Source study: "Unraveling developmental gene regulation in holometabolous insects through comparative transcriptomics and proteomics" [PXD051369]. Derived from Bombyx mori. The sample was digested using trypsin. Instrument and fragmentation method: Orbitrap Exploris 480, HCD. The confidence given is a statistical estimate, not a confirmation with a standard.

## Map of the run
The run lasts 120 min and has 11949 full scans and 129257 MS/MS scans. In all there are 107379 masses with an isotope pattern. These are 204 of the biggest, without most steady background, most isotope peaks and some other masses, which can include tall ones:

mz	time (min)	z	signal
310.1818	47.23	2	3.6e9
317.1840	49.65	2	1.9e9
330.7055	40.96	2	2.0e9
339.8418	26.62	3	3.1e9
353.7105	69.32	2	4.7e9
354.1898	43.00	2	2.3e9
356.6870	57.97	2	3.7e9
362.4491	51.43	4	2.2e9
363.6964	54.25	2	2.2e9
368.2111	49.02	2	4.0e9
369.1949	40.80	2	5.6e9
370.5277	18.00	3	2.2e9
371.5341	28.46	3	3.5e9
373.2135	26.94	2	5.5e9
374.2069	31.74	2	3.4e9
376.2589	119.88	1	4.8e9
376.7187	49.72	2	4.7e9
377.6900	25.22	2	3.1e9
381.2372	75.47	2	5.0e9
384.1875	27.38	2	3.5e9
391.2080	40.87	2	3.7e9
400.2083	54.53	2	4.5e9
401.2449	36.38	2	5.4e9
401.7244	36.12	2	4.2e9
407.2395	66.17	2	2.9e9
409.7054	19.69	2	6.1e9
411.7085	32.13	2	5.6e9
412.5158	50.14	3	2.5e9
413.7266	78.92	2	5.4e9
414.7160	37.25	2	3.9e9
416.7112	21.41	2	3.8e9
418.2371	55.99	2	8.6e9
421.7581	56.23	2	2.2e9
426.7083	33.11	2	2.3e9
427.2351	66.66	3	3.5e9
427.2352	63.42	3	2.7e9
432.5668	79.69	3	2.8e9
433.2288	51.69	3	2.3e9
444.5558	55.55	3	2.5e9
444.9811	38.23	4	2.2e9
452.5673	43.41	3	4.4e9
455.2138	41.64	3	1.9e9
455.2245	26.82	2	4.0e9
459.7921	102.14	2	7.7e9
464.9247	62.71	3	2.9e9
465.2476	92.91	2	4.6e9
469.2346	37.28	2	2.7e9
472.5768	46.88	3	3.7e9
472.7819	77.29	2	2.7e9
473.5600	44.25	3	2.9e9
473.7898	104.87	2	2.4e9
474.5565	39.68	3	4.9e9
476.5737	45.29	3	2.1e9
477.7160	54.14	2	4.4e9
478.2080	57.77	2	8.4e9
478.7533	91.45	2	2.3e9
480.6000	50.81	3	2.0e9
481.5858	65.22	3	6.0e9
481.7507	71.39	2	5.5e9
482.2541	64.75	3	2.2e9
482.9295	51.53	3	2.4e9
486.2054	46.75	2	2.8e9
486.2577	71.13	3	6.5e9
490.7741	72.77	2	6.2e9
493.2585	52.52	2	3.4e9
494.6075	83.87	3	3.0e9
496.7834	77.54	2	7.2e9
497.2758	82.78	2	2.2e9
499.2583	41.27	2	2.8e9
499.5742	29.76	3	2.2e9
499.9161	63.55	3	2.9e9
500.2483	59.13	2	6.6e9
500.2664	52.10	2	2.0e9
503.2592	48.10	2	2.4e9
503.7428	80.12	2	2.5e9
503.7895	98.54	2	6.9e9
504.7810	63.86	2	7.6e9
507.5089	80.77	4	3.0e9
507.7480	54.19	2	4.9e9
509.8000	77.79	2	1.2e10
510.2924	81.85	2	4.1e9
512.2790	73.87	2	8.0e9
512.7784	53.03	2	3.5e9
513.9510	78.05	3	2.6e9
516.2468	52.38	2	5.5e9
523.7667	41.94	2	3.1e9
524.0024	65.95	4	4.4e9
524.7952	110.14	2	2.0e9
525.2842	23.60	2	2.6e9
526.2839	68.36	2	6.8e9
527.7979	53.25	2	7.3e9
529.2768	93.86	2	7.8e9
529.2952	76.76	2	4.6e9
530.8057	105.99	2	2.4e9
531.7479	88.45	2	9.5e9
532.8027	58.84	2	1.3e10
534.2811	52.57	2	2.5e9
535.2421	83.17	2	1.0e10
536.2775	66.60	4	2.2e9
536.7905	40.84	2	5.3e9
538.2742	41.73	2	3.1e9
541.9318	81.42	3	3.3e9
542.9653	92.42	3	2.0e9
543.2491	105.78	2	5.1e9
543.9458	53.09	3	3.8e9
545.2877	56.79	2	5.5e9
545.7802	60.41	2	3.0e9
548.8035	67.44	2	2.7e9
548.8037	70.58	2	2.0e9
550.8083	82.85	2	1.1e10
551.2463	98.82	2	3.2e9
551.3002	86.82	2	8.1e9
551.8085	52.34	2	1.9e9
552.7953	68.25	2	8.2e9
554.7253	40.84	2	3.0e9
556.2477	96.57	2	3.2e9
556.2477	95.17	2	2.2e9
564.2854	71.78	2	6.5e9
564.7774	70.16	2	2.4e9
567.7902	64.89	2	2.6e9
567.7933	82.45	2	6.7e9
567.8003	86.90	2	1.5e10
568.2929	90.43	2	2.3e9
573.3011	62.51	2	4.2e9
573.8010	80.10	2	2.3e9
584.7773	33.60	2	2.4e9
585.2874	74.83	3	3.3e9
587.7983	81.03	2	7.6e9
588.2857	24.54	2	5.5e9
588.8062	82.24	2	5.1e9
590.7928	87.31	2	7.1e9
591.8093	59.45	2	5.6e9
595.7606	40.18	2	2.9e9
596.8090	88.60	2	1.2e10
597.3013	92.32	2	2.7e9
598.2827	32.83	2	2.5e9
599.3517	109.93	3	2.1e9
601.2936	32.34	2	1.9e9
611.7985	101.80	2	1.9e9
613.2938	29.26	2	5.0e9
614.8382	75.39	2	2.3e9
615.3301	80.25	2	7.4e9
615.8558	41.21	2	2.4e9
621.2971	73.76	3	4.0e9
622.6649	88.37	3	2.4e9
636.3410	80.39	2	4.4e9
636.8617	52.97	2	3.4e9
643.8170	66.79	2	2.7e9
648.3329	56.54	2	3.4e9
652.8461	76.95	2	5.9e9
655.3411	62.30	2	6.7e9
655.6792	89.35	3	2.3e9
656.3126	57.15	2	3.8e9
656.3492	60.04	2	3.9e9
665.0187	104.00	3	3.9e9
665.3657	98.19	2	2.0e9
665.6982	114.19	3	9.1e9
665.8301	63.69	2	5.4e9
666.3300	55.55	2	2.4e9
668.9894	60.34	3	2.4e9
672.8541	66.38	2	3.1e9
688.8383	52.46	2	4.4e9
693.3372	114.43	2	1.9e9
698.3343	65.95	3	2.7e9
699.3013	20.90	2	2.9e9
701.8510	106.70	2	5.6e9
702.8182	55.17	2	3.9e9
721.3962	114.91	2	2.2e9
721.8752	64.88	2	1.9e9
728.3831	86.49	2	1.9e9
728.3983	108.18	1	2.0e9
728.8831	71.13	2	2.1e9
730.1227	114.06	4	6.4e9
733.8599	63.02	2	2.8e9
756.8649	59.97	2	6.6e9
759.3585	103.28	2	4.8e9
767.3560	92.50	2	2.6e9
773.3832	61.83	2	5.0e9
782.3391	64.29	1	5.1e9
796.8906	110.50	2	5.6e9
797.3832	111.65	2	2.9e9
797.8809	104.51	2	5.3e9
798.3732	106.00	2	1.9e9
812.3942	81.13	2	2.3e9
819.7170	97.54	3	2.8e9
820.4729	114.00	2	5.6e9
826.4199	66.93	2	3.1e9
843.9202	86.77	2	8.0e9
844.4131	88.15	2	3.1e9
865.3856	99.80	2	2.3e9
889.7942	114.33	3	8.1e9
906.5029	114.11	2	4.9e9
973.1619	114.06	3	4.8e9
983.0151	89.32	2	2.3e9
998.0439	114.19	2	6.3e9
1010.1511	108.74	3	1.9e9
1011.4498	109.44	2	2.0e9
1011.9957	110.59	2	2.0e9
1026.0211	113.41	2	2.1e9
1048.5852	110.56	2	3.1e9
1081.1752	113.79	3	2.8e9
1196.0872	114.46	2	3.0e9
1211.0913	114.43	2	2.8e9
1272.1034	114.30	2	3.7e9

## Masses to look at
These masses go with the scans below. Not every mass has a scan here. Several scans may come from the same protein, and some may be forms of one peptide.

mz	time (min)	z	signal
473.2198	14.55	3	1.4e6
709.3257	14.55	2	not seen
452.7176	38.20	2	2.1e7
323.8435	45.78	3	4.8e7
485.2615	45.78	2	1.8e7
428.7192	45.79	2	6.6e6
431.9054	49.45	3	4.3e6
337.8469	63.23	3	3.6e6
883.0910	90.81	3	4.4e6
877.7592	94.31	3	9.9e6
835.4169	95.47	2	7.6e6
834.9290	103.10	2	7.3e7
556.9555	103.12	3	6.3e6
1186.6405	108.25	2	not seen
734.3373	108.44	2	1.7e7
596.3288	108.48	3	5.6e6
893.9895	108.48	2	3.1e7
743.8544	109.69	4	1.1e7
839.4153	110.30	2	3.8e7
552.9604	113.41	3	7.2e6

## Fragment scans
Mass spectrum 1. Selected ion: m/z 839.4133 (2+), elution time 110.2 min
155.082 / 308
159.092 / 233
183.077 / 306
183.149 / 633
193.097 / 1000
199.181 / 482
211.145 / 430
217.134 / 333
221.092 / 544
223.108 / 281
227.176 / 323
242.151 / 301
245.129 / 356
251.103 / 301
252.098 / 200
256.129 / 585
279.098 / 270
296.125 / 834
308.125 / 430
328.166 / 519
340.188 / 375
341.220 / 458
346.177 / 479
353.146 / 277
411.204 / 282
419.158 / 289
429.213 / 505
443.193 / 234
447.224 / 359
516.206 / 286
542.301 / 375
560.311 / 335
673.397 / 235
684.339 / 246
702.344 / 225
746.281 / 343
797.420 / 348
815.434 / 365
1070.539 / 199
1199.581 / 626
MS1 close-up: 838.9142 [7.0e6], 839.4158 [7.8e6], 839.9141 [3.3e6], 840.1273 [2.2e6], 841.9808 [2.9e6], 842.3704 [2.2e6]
Ions assigned: 155.082 (b2-H2O), 256.129 (b3-H2O), 279.098 (y2-NH3), 296.125 (y2), 308.125 (SYG internal), 328.166 (TPF-H2O internal), 346.177 (TPF internal), 353.146 (y3), 447.224 (TTPF internal), 516.206 (y4), 560.311 (PFTTI internal), 673.397 (PFTTII internal), 702.344 (b7-H2O), 815.434 (b8-H2O)
What it could be:
1. ATTPFTTIIQSYGYN as its M+1 isotope (0.60)
Protein: Large ribosomal subunit protein uL13 (RpL13A, Q5UAS5), if the peptide is right

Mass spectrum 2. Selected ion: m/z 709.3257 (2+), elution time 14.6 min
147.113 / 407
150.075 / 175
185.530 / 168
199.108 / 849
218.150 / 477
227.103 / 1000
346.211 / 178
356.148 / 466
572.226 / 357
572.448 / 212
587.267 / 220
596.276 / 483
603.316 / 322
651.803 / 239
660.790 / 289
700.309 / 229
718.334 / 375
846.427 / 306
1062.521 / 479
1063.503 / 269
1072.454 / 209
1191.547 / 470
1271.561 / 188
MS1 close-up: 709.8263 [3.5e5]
Ions assigned: 147.113 (y1), 199.108 (a2), 218.150 (y2), 227.103 (b2), 346.211 (y3), 356.148 (b3), 572.226 (b5), 587.267 (y10-H2O^2), 596.276 (y10^2), 603.316 (y5), 651.803 (y11-H2O^2), 660.790 (y11^2), 700.309 (b6), 718.334 (y6), 846.427 (y7), 1062.521 (y9), 1072.454 (b9), 1191.547 (y10), 1271.561 (b11)
What it could be:
1. PEESEKDEQQAK (0.99)
Protein: Small ribosomal subunit protein uS2 (Q5UAP4)

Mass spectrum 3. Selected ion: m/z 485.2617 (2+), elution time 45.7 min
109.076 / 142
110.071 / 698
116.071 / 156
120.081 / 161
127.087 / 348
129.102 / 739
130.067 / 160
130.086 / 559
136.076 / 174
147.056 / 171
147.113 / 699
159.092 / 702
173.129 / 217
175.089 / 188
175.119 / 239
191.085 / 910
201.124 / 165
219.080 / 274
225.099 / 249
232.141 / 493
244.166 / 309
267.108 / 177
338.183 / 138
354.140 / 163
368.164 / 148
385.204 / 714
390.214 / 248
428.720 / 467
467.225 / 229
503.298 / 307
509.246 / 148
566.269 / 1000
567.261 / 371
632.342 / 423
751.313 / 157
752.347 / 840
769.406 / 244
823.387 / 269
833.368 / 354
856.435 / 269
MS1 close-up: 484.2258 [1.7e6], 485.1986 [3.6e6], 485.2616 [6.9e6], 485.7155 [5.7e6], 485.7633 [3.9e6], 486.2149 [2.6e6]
Ions assigned: 110.071 (Imm-H), 129.102 (y1-H2O), 130.086 (y1-NH3), 147.113 (y1), 159.092 (Imm-W), 173.129 (a2), 201.124 (b2), 225.099 (SH internal), 267.108 (HE internal), 338.183 (b3), 354.140 (SHE internal), 385.204 (y6^2), 390.214 (y3), 428.720 (y7^2), 467.225 (b4), 503.298 (y4), 632.342 (y5), 769.406 (y6), 856.435 (y7)
What it could be:
1. LSHEIGWK (0.99)
Protein: Large ribosomal subunit protein uL13 (RpL13A, Q5UAS5)

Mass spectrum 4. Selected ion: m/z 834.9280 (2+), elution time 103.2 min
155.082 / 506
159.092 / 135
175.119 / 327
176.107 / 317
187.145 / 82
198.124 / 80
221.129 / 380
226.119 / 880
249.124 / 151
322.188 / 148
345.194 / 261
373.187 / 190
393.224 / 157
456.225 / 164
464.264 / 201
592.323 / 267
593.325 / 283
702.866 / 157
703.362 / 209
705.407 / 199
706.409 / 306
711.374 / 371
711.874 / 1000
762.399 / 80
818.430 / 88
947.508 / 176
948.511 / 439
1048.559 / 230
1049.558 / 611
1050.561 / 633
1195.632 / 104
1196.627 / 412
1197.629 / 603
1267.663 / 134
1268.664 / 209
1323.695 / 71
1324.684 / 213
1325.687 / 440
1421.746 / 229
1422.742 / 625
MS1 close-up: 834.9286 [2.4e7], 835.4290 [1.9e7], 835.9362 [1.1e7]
Ions assigned: 175.119 (y1), 221.129 (a2), 226.119 (PGA internal), 249.124 (b2), 322.188 (y2), 373.187 (PGAF internal), 393.224 (y3), 456.225 (b5-H2O), 464.264 (y4), 592.323 (y5), 705.407 (y6), 947.508 (y8), 1048.559 (y9), 1195.632 (y10), 1323.695 (y12)
What it could be:
1. FTPGAFTNQIQAAFR (0.99)
Protein: Small ribosomal subunit protein uS2 (Q5UAP4)

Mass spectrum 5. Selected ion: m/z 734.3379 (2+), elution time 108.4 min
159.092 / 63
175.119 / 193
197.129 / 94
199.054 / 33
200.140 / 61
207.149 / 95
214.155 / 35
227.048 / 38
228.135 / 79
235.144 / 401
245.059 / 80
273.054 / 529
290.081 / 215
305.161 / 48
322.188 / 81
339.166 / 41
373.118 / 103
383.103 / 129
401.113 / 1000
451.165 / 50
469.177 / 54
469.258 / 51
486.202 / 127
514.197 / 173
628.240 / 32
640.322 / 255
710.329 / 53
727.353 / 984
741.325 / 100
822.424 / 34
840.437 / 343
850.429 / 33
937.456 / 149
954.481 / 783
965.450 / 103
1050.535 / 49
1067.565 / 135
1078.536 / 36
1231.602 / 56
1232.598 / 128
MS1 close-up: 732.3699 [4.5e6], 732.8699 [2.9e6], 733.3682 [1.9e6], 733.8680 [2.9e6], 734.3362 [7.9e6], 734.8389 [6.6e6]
Ions assigned: 175.119 (y1), 200.140 (IN-CO internal), 228.135 (IN internal), 245.059 (a2), 273.054 (b2), 305.161 (y2-NH3), 322.188 (y2), 373.118 (a3), 383.103 (b3-H2O), 401.113 (b3), 469.258 (y3), 486.202 (a4), 514.197 (b4), 628.240 (b5), 640.322 (y5), 710.329 (y6-NH3), 727.353 (y6), 741.325 (b6), 822.424 (y7-H2O), 840.437 (y7), 937.456 (y8-NH3), 954.481 (y8), 1050.535 (y9-NH3), 1067.565 (y9)
What it could be:
1. C(+39.99)EQINISGNFFR (0.75)
Protein: Large ribosomal subunit protein uL13 (RpL13A, Q5UAS5), if the peptide is right

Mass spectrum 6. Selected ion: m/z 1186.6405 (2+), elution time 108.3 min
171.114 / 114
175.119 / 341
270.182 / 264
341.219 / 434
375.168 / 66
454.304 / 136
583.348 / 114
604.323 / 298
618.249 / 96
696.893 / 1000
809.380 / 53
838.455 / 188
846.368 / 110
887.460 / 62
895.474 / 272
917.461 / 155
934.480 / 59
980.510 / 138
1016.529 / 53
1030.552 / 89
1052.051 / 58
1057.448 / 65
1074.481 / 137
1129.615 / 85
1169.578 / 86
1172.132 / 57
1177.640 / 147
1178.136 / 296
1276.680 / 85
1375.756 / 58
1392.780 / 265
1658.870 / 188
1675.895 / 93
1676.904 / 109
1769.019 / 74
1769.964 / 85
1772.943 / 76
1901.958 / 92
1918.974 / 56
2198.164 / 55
Ions assigned: 171.114 (b2), 175.119 (y1), 270.182 (b3), 341.219 (b4), 454.304 (b5), 583.348 (b6), 604.323 (y5), 696.893 (y12^2), 838.455 (y15^2), 895.474 (y16^2), 917.461 (y8-NH3), 934.480 (y8), 980.510 (b10), 1016.529 (y18^2), 1030.552 (y9-NH3), 1052.051 (y19^2), 1129.615 (y10-NH3), 1177.640 (precursor-H2O^2), 1178.136 (precursor-NH3^2), 1276.680 (y11-NH3), 1375.756 (y12-NH3), 1392.780 (y12), 1658.870 (y15-NH3), 1675.895 (y15), 1676.904 (y15 13C), 1901.958 (y17-NH3), 1918.974 (y17), 2198.164 (b21)
What it could be:
1. AVVAIENPADVFVISSRPFGQR (0.90)
Protein: Small ribosomal subunit protein uS2 (Q5UAP4)

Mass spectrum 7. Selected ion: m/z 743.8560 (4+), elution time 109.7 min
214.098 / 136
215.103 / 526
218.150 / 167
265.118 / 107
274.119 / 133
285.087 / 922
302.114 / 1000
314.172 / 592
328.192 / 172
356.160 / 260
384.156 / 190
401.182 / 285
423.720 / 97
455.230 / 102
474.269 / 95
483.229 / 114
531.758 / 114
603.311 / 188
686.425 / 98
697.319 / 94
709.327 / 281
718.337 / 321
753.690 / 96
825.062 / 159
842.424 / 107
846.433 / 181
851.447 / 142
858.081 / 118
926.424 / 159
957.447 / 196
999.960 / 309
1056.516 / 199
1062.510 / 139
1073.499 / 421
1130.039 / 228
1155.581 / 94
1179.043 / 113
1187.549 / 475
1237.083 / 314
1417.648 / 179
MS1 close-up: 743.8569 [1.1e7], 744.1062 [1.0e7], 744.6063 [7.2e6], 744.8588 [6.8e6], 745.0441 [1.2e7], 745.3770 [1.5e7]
Compared with scan 2, the neutral mass is about 1554.76 Da heavier. Recurring here: scan 2's y2, y5, y6, y7 and y9.
Ions assigned: 215.103 (DV internal), 218.150 (y2), 274.119 (a2), 302.114 (b2), 314.172 (DVV internal), 401.182 (b3), 423.720 (y7^2), 474.269 (y4), 531.758 (y9^2), 603.311 (y5), 709.327 (y12^2), 718.337 (y6), 753.690 (y18^3), 825.062 (y20^3), 846.433 (y7), 858.081 (y21^3), 926.424 (y15^2), 999.960 (y16^2), 1062.510 (y9), 1073.499 (y17^2), 1130.039 (y18^2), 1179.043 (y19-NH3^2), 1187.549 (y19^2), 1237.083 (y20^2), 1417.648 (y12)
What it could be:
1. WDVVVDLFFYRDPEESEKDEQQAK (0.99)
Protein: a variant or close relative of Small ribosomal subunit protein uS2 (Q5UAP4)

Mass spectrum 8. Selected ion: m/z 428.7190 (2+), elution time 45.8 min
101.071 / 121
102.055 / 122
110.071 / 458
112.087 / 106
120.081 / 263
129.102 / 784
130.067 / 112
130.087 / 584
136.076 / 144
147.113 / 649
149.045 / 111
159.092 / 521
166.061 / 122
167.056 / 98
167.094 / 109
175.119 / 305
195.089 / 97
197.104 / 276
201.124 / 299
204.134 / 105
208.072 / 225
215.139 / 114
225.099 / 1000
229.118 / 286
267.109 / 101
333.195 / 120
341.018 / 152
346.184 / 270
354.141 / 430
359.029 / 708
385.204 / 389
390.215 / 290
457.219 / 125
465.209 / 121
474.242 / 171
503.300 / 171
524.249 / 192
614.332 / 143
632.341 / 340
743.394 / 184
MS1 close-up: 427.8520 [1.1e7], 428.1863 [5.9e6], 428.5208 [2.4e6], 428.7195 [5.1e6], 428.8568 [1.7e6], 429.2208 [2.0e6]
Compared with scan 3, this peptide measures about 113.09 Da lighter. The two peak together, so the shorter may have broken off the longer in the ion source. Shared peaks include that scan's y1, y3, y4, y5 and y6^2. Shifted by that mass: that scan's b3 to 225.099 (b2 here), b4 to 354.141 (b3 here).
Ions assigned: 102.055 (Imm-E), 110.071 (Imm-H), 129.102 (y1-H2O), 130.087 (y1-NH3), 147.113 (y1), 159.092 (Imm-W), 197.104 (a2), 225.099 (b2), 267.109 (HE internal), 333.195 (y2), 354.141 (b3), 385.204 (y6^2), 390.215 (y3), 503.300 (y4), 524.249 (b5), 614.332 (y5-H2O), 632.341 (y5)
What it could be:
1. SHEIGWK (0.99)
Protein: Large ribosomal subunit protein uL13 (RpL13A, Q5UAS5)

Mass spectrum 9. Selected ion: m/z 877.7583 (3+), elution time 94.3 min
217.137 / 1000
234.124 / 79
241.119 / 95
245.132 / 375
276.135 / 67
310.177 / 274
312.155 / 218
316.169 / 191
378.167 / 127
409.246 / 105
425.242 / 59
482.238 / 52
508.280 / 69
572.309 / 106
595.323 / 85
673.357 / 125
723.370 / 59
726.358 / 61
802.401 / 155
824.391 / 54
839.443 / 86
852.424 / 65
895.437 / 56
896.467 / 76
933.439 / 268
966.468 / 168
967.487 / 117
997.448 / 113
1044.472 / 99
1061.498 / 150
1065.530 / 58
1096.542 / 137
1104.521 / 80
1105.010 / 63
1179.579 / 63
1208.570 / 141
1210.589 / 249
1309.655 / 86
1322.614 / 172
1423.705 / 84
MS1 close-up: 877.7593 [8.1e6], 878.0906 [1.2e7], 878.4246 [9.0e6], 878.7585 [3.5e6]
Ions assigned: 217.137 (a2), 245.132 (b2), 276.135 (FQ internal), 310.177 (y2), 316.169 (b3), 409.246 (y3), 572.309 (y4), 673.357 (y5), 726.358 (b7), 802.401 (y6), 839.443 (b8), 896.467 (b9), 933.439 (y7), 1044.472 (y8-NH3), 1061.498 (y8), 1096.542 (b11), 1208.570 (y9), 1210.589 (b12), 1309.655 (b13), 1322.614 (y10), 1423.705 (b14)
What it could be:
1. MLAATTHLGAENVNFQMETYVYK (0.99)
Protein: Small ribosomal subunit protein uS2 (Q5UAP4)

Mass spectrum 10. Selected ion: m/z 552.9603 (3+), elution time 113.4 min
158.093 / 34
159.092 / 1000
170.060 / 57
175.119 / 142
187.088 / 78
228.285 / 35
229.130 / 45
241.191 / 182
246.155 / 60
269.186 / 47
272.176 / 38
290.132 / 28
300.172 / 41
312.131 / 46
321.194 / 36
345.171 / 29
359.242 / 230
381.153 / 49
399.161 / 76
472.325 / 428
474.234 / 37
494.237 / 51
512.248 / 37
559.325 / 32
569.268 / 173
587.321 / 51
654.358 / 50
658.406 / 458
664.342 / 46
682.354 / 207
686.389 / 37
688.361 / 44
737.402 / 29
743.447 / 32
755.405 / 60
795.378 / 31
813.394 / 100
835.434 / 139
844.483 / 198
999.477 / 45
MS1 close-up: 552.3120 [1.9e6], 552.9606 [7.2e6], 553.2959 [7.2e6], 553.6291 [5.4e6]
Ions assigned: 158.093 (y1-NH3), 159.092 (Imm-W), 175.119 (y1), 229.130 (y2-NH3), 246.155 (y2), 272.176 (WL-CO internal), 300.172 (WL internal), 312.131 (b3), 321.194 (y5-NH3^2), 359.242 (y3), 381.153 (b4-H2O), 399.161 (b4), 472.325 (y4), 494.237 (b5-H2O), 512.248 (b5), 569.268 (b6), 654.358 (a7), 658.406 (y5), 664.342 (b7-H2O), 682.354 (b7), 795.378 (b8-H2O), 813.394 (b8), 844.483 (y6), 999.477 (b9)
What it could be:
1. SSHSIGLMWWLLAR (0.99)
Protein: Small ribosomal subunit protein uS2 (Q5UAP4)

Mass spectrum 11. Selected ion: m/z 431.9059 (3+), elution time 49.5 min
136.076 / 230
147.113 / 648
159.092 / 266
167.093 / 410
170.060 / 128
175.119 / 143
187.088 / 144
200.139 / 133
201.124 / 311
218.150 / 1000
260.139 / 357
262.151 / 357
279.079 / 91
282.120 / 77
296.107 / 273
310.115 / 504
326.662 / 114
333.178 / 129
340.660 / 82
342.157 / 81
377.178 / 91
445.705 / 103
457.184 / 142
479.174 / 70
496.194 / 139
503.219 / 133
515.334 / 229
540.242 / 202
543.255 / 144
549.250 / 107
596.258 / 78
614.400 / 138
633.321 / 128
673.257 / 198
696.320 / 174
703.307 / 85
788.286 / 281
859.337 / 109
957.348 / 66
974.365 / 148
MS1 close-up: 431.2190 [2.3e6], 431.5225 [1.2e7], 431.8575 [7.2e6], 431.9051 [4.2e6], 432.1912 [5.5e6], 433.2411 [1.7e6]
Ions assigned: nothing assigned
What it could be: not identified

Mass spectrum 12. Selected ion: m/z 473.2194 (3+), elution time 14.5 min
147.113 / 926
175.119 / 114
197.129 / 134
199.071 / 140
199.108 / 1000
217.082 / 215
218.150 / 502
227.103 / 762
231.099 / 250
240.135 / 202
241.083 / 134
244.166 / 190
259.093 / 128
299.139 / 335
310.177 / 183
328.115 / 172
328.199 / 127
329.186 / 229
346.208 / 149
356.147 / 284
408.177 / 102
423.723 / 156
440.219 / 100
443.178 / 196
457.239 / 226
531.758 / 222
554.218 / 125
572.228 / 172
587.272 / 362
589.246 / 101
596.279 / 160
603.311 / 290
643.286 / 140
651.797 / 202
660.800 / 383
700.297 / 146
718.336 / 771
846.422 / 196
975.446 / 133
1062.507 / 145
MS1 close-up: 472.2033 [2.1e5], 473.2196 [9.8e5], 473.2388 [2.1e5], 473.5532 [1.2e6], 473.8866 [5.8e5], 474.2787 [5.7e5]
The same neutral mass as scan 2, at another charge and at about the same time. Recurring here: scan 2's y1, y2, y3, y5, y6, y9, y10^2 and y11^2.
Ions assigned: 147.113 (y1), 199.071 (ES-H2O internal), 199.108 (a2), 217.082 (ES internal), 218.150 (y2), 227.103 (b2), 231.099 (EE-CO internal), 241.083 (EE-H2O internal), 259.093 (EE internal), 328.199 (y3-H2O), 329.186 (y3-NH3), 346.208 (y3), 356.147 (b3), 408.177 (b7^2), 423.723 (y7^2), 443.178 (b4), 457.239 (y4-NH3), 531.758 (y9^2), 587.272 (y10-H2O^2), 596.279 (y10^2), 603.311 (y5), 651.797 (y11-H2O^2), 660.800 (y11^2), 718.336 (y6), 1062.507 (y9)
What it could be:
1. PEESEKDEQQAK (0.99)
Protein: Small ribosomal subunit protein uS2 (Q5UAP4)

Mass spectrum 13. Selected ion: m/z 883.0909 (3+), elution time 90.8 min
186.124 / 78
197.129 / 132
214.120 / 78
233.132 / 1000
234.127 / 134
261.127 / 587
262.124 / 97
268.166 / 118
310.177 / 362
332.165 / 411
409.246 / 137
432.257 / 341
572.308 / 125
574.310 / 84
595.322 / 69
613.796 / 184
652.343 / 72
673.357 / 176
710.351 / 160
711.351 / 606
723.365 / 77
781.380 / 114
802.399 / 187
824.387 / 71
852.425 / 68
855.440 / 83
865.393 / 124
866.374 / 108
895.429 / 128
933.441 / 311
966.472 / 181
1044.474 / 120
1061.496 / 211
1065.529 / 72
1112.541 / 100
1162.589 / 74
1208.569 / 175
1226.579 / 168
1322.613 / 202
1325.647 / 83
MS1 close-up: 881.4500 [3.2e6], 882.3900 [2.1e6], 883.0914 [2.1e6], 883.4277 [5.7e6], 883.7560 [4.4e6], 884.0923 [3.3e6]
Relative to scan 9, the neutral mass is about 16.00 Da heavier. The peaks in common include scan 9's y3, y4, y5, y6, y7, y8, y9 and y10. Moved by the same mass: that scan's b2 to 261.127, b3 to 332.165, b8 to 855.440, b11 to 1112.541, b12 to 1226.579.
Ions assigned: 186.124 (NV-CO internal), 197.129 (b2-CH4SO), 214.120 (NV internal), 233.132 (a2), 261.127 (b2), 268.166 (b3-CH4SO), 310.177 (y2), 332.165 (b3), 409.246 (y3), 572.308 (y4), 613.796 (b12^2), 673.357 (y5), 802.399 (y6), 855.440 (b8), 933.441 (y7), 1044.474 (y8-NH3), 1061.496 (y8), 1112.541 (b11), 1162.589 (b12-CH4SO), 1208.569 (y9), 1226.579 (b12), 1322.613 (y10), 1325.647 (b13)
What it could be:
1. M(+15.99)LAATTHLGAENVNFQMETYVYK (0.99)
Protein: Small ribosomal subunit protein uS2 (Q5UAP4)

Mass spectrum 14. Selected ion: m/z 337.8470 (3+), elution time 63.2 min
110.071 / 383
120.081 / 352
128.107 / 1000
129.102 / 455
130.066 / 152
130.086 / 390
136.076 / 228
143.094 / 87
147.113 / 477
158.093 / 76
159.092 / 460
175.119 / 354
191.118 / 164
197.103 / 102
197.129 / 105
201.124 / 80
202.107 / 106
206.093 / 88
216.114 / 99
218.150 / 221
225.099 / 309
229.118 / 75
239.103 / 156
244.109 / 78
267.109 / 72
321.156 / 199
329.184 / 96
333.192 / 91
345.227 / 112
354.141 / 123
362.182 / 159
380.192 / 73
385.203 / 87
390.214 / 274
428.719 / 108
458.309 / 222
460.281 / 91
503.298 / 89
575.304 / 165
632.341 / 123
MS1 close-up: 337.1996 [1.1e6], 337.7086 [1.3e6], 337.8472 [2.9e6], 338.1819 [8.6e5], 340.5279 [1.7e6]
Compared with scan 3, this peptide measures about 42.01 Da heavier. Recurring here: that scan's y1, y3, y4, y5, y6^2 and y7^2. Shifted by that mass: scan 3's b3 to 380.192.
Ions assigned: 110.071 (Imm-H), 128.107 (a1), 129.102 (y1-H2O), 130.086 (y1-NH3), 147.113 (y1), 159.092 (Imm-W), 197.103 (SH-CO internal), 216.114 (GW-CO internal), 225.099 (SH internal), 244.109 (GW internal), 267.109 (HE internal), 333.192 (y2), 354.141 (SHE internal), 362.182 (b3-H2O), 380.192 (b3), 385.203 (y6^2), 390.214 (y3), 428.719 (y7^2), 503.298 (y4), 632.341 (y5)
What it could be:
1. (+42.01)-LSHEIGWK (0.85)
Protein: Large ribosomal subunit protein uL13 (RpL13A, Q5UAS5)

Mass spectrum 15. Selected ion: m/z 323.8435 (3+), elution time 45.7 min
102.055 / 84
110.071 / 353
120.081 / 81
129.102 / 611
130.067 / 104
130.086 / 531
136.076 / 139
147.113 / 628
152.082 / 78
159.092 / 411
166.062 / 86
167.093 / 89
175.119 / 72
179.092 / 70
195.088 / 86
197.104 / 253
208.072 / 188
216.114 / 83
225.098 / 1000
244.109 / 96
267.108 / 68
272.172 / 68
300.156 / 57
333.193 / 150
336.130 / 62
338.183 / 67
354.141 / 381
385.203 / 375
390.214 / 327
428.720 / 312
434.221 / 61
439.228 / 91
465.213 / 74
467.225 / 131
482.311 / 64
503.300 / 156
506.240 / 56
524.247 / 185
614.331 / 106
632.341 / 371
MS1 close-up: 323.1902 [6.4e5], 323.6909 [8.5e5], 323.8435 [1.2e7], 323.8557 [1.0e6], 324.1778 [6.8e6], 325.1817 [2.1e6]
Same neutral mass as scan 3, in a different charge state and at about the same time. Shared peaks include scan 3's b3, b4, y1, y3, y4, y5, y6^2 and y7^2.
Ions assigned: 102.055 (Imm-E), 110.071 (Imm-H), 129.102 (y1-H2O), 130.086 (y1-NH3), 147.113 (y1), 159.092 (Imm-W), 197.104 (SH-CO internal), 216.114 (GW-CO internal), 225.098 (SH internal), 244.109 (GW internal), 267.108 (HE internal), 300.156 (EIG internal), 333.193 (y2), 336.130 (SHE-H2O internal), 338.183 (b3), 354.141 (SHE internal), 385.203 (y6^2), 390.214 (y3), 428.720 (y7^2), 439.228 (a4), 467.225 (b4), 503.300 (y4), 614.331 (y5-H2O), 632.341 (y5)
What it could be:
1. LSHEIGWK (0.99)
Protein: Large ribosomal subunit protein uL13 (RpL13A, Q5UAS5)

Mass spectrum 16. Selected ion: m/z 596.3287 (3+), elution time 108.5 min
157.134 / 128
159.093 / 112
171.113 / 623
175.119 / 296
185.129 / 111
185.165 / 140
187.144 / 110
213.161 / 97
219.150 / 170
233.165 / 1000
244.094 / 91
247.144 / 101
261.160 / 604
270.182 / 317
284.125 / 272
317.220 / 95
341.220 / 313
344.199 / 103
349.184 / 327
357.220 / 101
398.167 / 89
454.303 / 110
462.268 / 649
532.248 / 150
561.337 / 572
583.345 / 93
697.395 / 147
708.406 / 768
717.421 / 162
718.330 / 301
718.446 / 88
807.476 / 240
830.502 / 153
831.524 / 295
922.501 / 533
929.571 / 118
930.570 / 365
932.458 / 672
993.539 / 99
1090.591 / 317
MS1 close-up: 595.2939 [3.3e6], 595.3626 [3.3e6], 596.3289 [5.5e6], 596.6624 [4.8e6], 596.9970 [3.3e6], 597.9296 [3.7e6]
Against scan 6, the neutral mass is about 585.30 Da lighter. Recurring here: scan 6's b2, b3, b4, b5, b6 and y1. Shifted by that mass: that scan's y8 to 349.184 (y3 here), y12 to 807.476 (y7 here), y15 to 1090.591 (y10 here).
Ions assigned: 157.134 (AI-CO internal), 171.113 (b2), 175.119 (y1), 185.129 (AI internal), 185.165 (VI-CO internal), 213.161 (VI internal), 219.150 (VF-CO internal), 244.094 (EN internal), 247.144 (VF internal), 270.182 (b3), 284.125 (PAD internal), 341.220 (b4), 349.184 (y3), 398.167 (NPAD internal), 454.303 (b5), 462.268 (y4), 561.337 (y5), 583.345 (b6), 697.395 (b7), 708.406 (y6), 807.476 (y7), 922.501 (y8), 993.539 (y9), 1090.591 (y10)
What it could be:
1. AVVAIENPADVFVISSR (0.99)
Protein: Small ribosomal subunit protein uS2 (Q5UAP4)

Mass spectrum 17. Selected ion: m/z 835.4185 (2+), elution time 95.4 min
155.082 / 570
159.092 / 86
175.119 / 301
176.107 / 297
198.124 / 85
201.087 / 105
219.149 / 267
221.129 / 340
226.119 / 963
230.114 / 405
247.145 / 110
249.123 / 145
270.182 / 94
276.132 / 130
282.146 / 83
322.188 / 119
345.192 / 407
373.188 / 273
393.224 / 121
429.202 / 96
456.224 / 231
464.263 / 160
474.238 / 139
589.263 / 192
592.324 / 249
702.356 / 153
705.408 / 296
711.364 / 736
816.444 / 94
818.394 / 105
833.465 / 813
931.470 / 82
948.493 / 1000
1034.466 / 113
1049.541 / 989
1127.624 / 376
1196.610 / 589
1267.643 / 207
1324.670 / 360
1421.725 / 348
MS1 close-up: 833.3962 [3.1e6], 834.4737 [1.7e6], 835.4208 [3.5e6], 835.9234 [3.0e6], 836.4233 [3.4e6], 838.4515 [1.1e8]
Compared with scan 4, this peptide measures about 0.98 Da heavier. Recurring here: that scan's b2, y1, y2, y3, y4, y5 and y6. Moved by the same mass: scan 4's y8 to 948.493, y9 to 1049.541, y10 to 1196.610, y12 to 1324.670.
Ions assigned: 155.082 (PG internal), 175.119 (y1), 221.129 (a2), 226.119 (PGA internal), 249.123 (b2), 322.188 (y2), 373.188 (PGAF internal), 393.224 (y3), 456.224 (b5-H2O), 464.263 (y4), 474.238 (b5), 589.263 (PGAFTN(+0.98) internal), 592.324 (y5), 702.356 (y13-H2O^2), 705.408 (y6), 711.364 (y13^2), 816.444 (y7-NH3), 833.465 (y7), 931.470 (y8-NH3), 948.493 (y8), 1049.541 (y9), 1196.610 (y10), 1267.643 (y11), 1324.670 (y12), 1421.725 (y13)
What it could be:
1. FTPGAFTN(+0.98)QIQAAFR (0.99)
Protein: Small ribosomal subunit protein uS2 (Q5UAP4)

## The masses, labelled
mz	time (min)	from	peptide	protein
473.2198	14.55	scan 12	PEESEKDEQQAK	Small ribosomal subunit protein uS2 (Q5UAP4)
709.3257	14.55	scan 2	PEESEKDEQQAK	Small ribosomal subunit protein uS2 (Q5UAP4)
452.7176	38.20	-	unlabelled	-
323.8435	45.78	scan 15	LSHEIGWK	RpL13A
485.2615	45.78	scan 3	LSHEIGWK	RpL13A
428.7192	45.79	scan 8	SHEIGWK	RpL13A
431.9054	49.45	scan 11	unlabelled	-
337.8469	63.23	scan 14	(+42.01)-LSHEIGWK	RpL13A
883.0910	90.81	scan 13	M(+15.99)LAATTHLGAENVNFQMETYVYK	Small ribosomal subunit protein uS2 (Q5UAP4)
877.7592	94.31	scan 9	MLAATTHLGAENVNFQMETYVYK	Small ribosomal subunit protein uS2 (Q5UAP4)
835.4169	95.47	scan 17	FTPGAFTN(+0.98)QIQAAFR	Small ribosomal subunit protein uS2 (Q5UAP4)
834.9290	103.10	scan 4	FTPGAFTNQIQAAFR	Small ribosomal subunit protein uS2 (Q5UAP4)
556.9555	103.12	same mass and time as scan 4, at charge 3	FTPGAFTNQIQAAFR	Small ribosomal subunit protein uS2 (Q5UAP4)
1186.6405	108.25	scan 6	AVVAIENPADVFVISSRPFGQR	Small ribosomal subunit protein uS2 (Q5UAP4)
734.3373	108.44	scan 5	C(+39.99)EQINISGNFFR (uncertain)	RpL13A, if the peptide is right
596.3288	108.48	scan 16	AVVAIENPADVFVISSR	Small ribosomal subunit protein uS2 (Q5UAP4)
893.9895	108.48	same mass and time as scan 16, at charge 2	AVVAIENPADVFVISSR	Small ribosomal subunit protein uS2 (Q5UAP4)
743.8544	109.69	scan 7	WDVVVDLFFYRDPEESEKDEQQAK	a variant or close relative of Small ribosomal subunit protein uS2 (Q5UAP4)
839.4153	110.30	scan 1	ATTPFTTIIQSYGYN as its M+1 isotope (uncertain)	RpL13A, if the peptide is right
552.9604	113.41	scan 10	SSHSIGLMWWLLAR	Small ribosomal subunit protein uS2 (Q5UAP4)

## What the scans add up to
- Scans 2, 4, 6, 7, 9, 10, 12, 13, 16 and 17: 7 peptides of Small ribosomal subunit protein uS2 (Q5UAP4) or of its close relatives.
- Scans 3, 8, 14 and 15: 2 peptides of Large ribosomal subunit protein uL13 (RpL13A, Q5UAS5). These scans cover residues 143-150 of its 204 residues. Scans 1 and 5 may belong here too.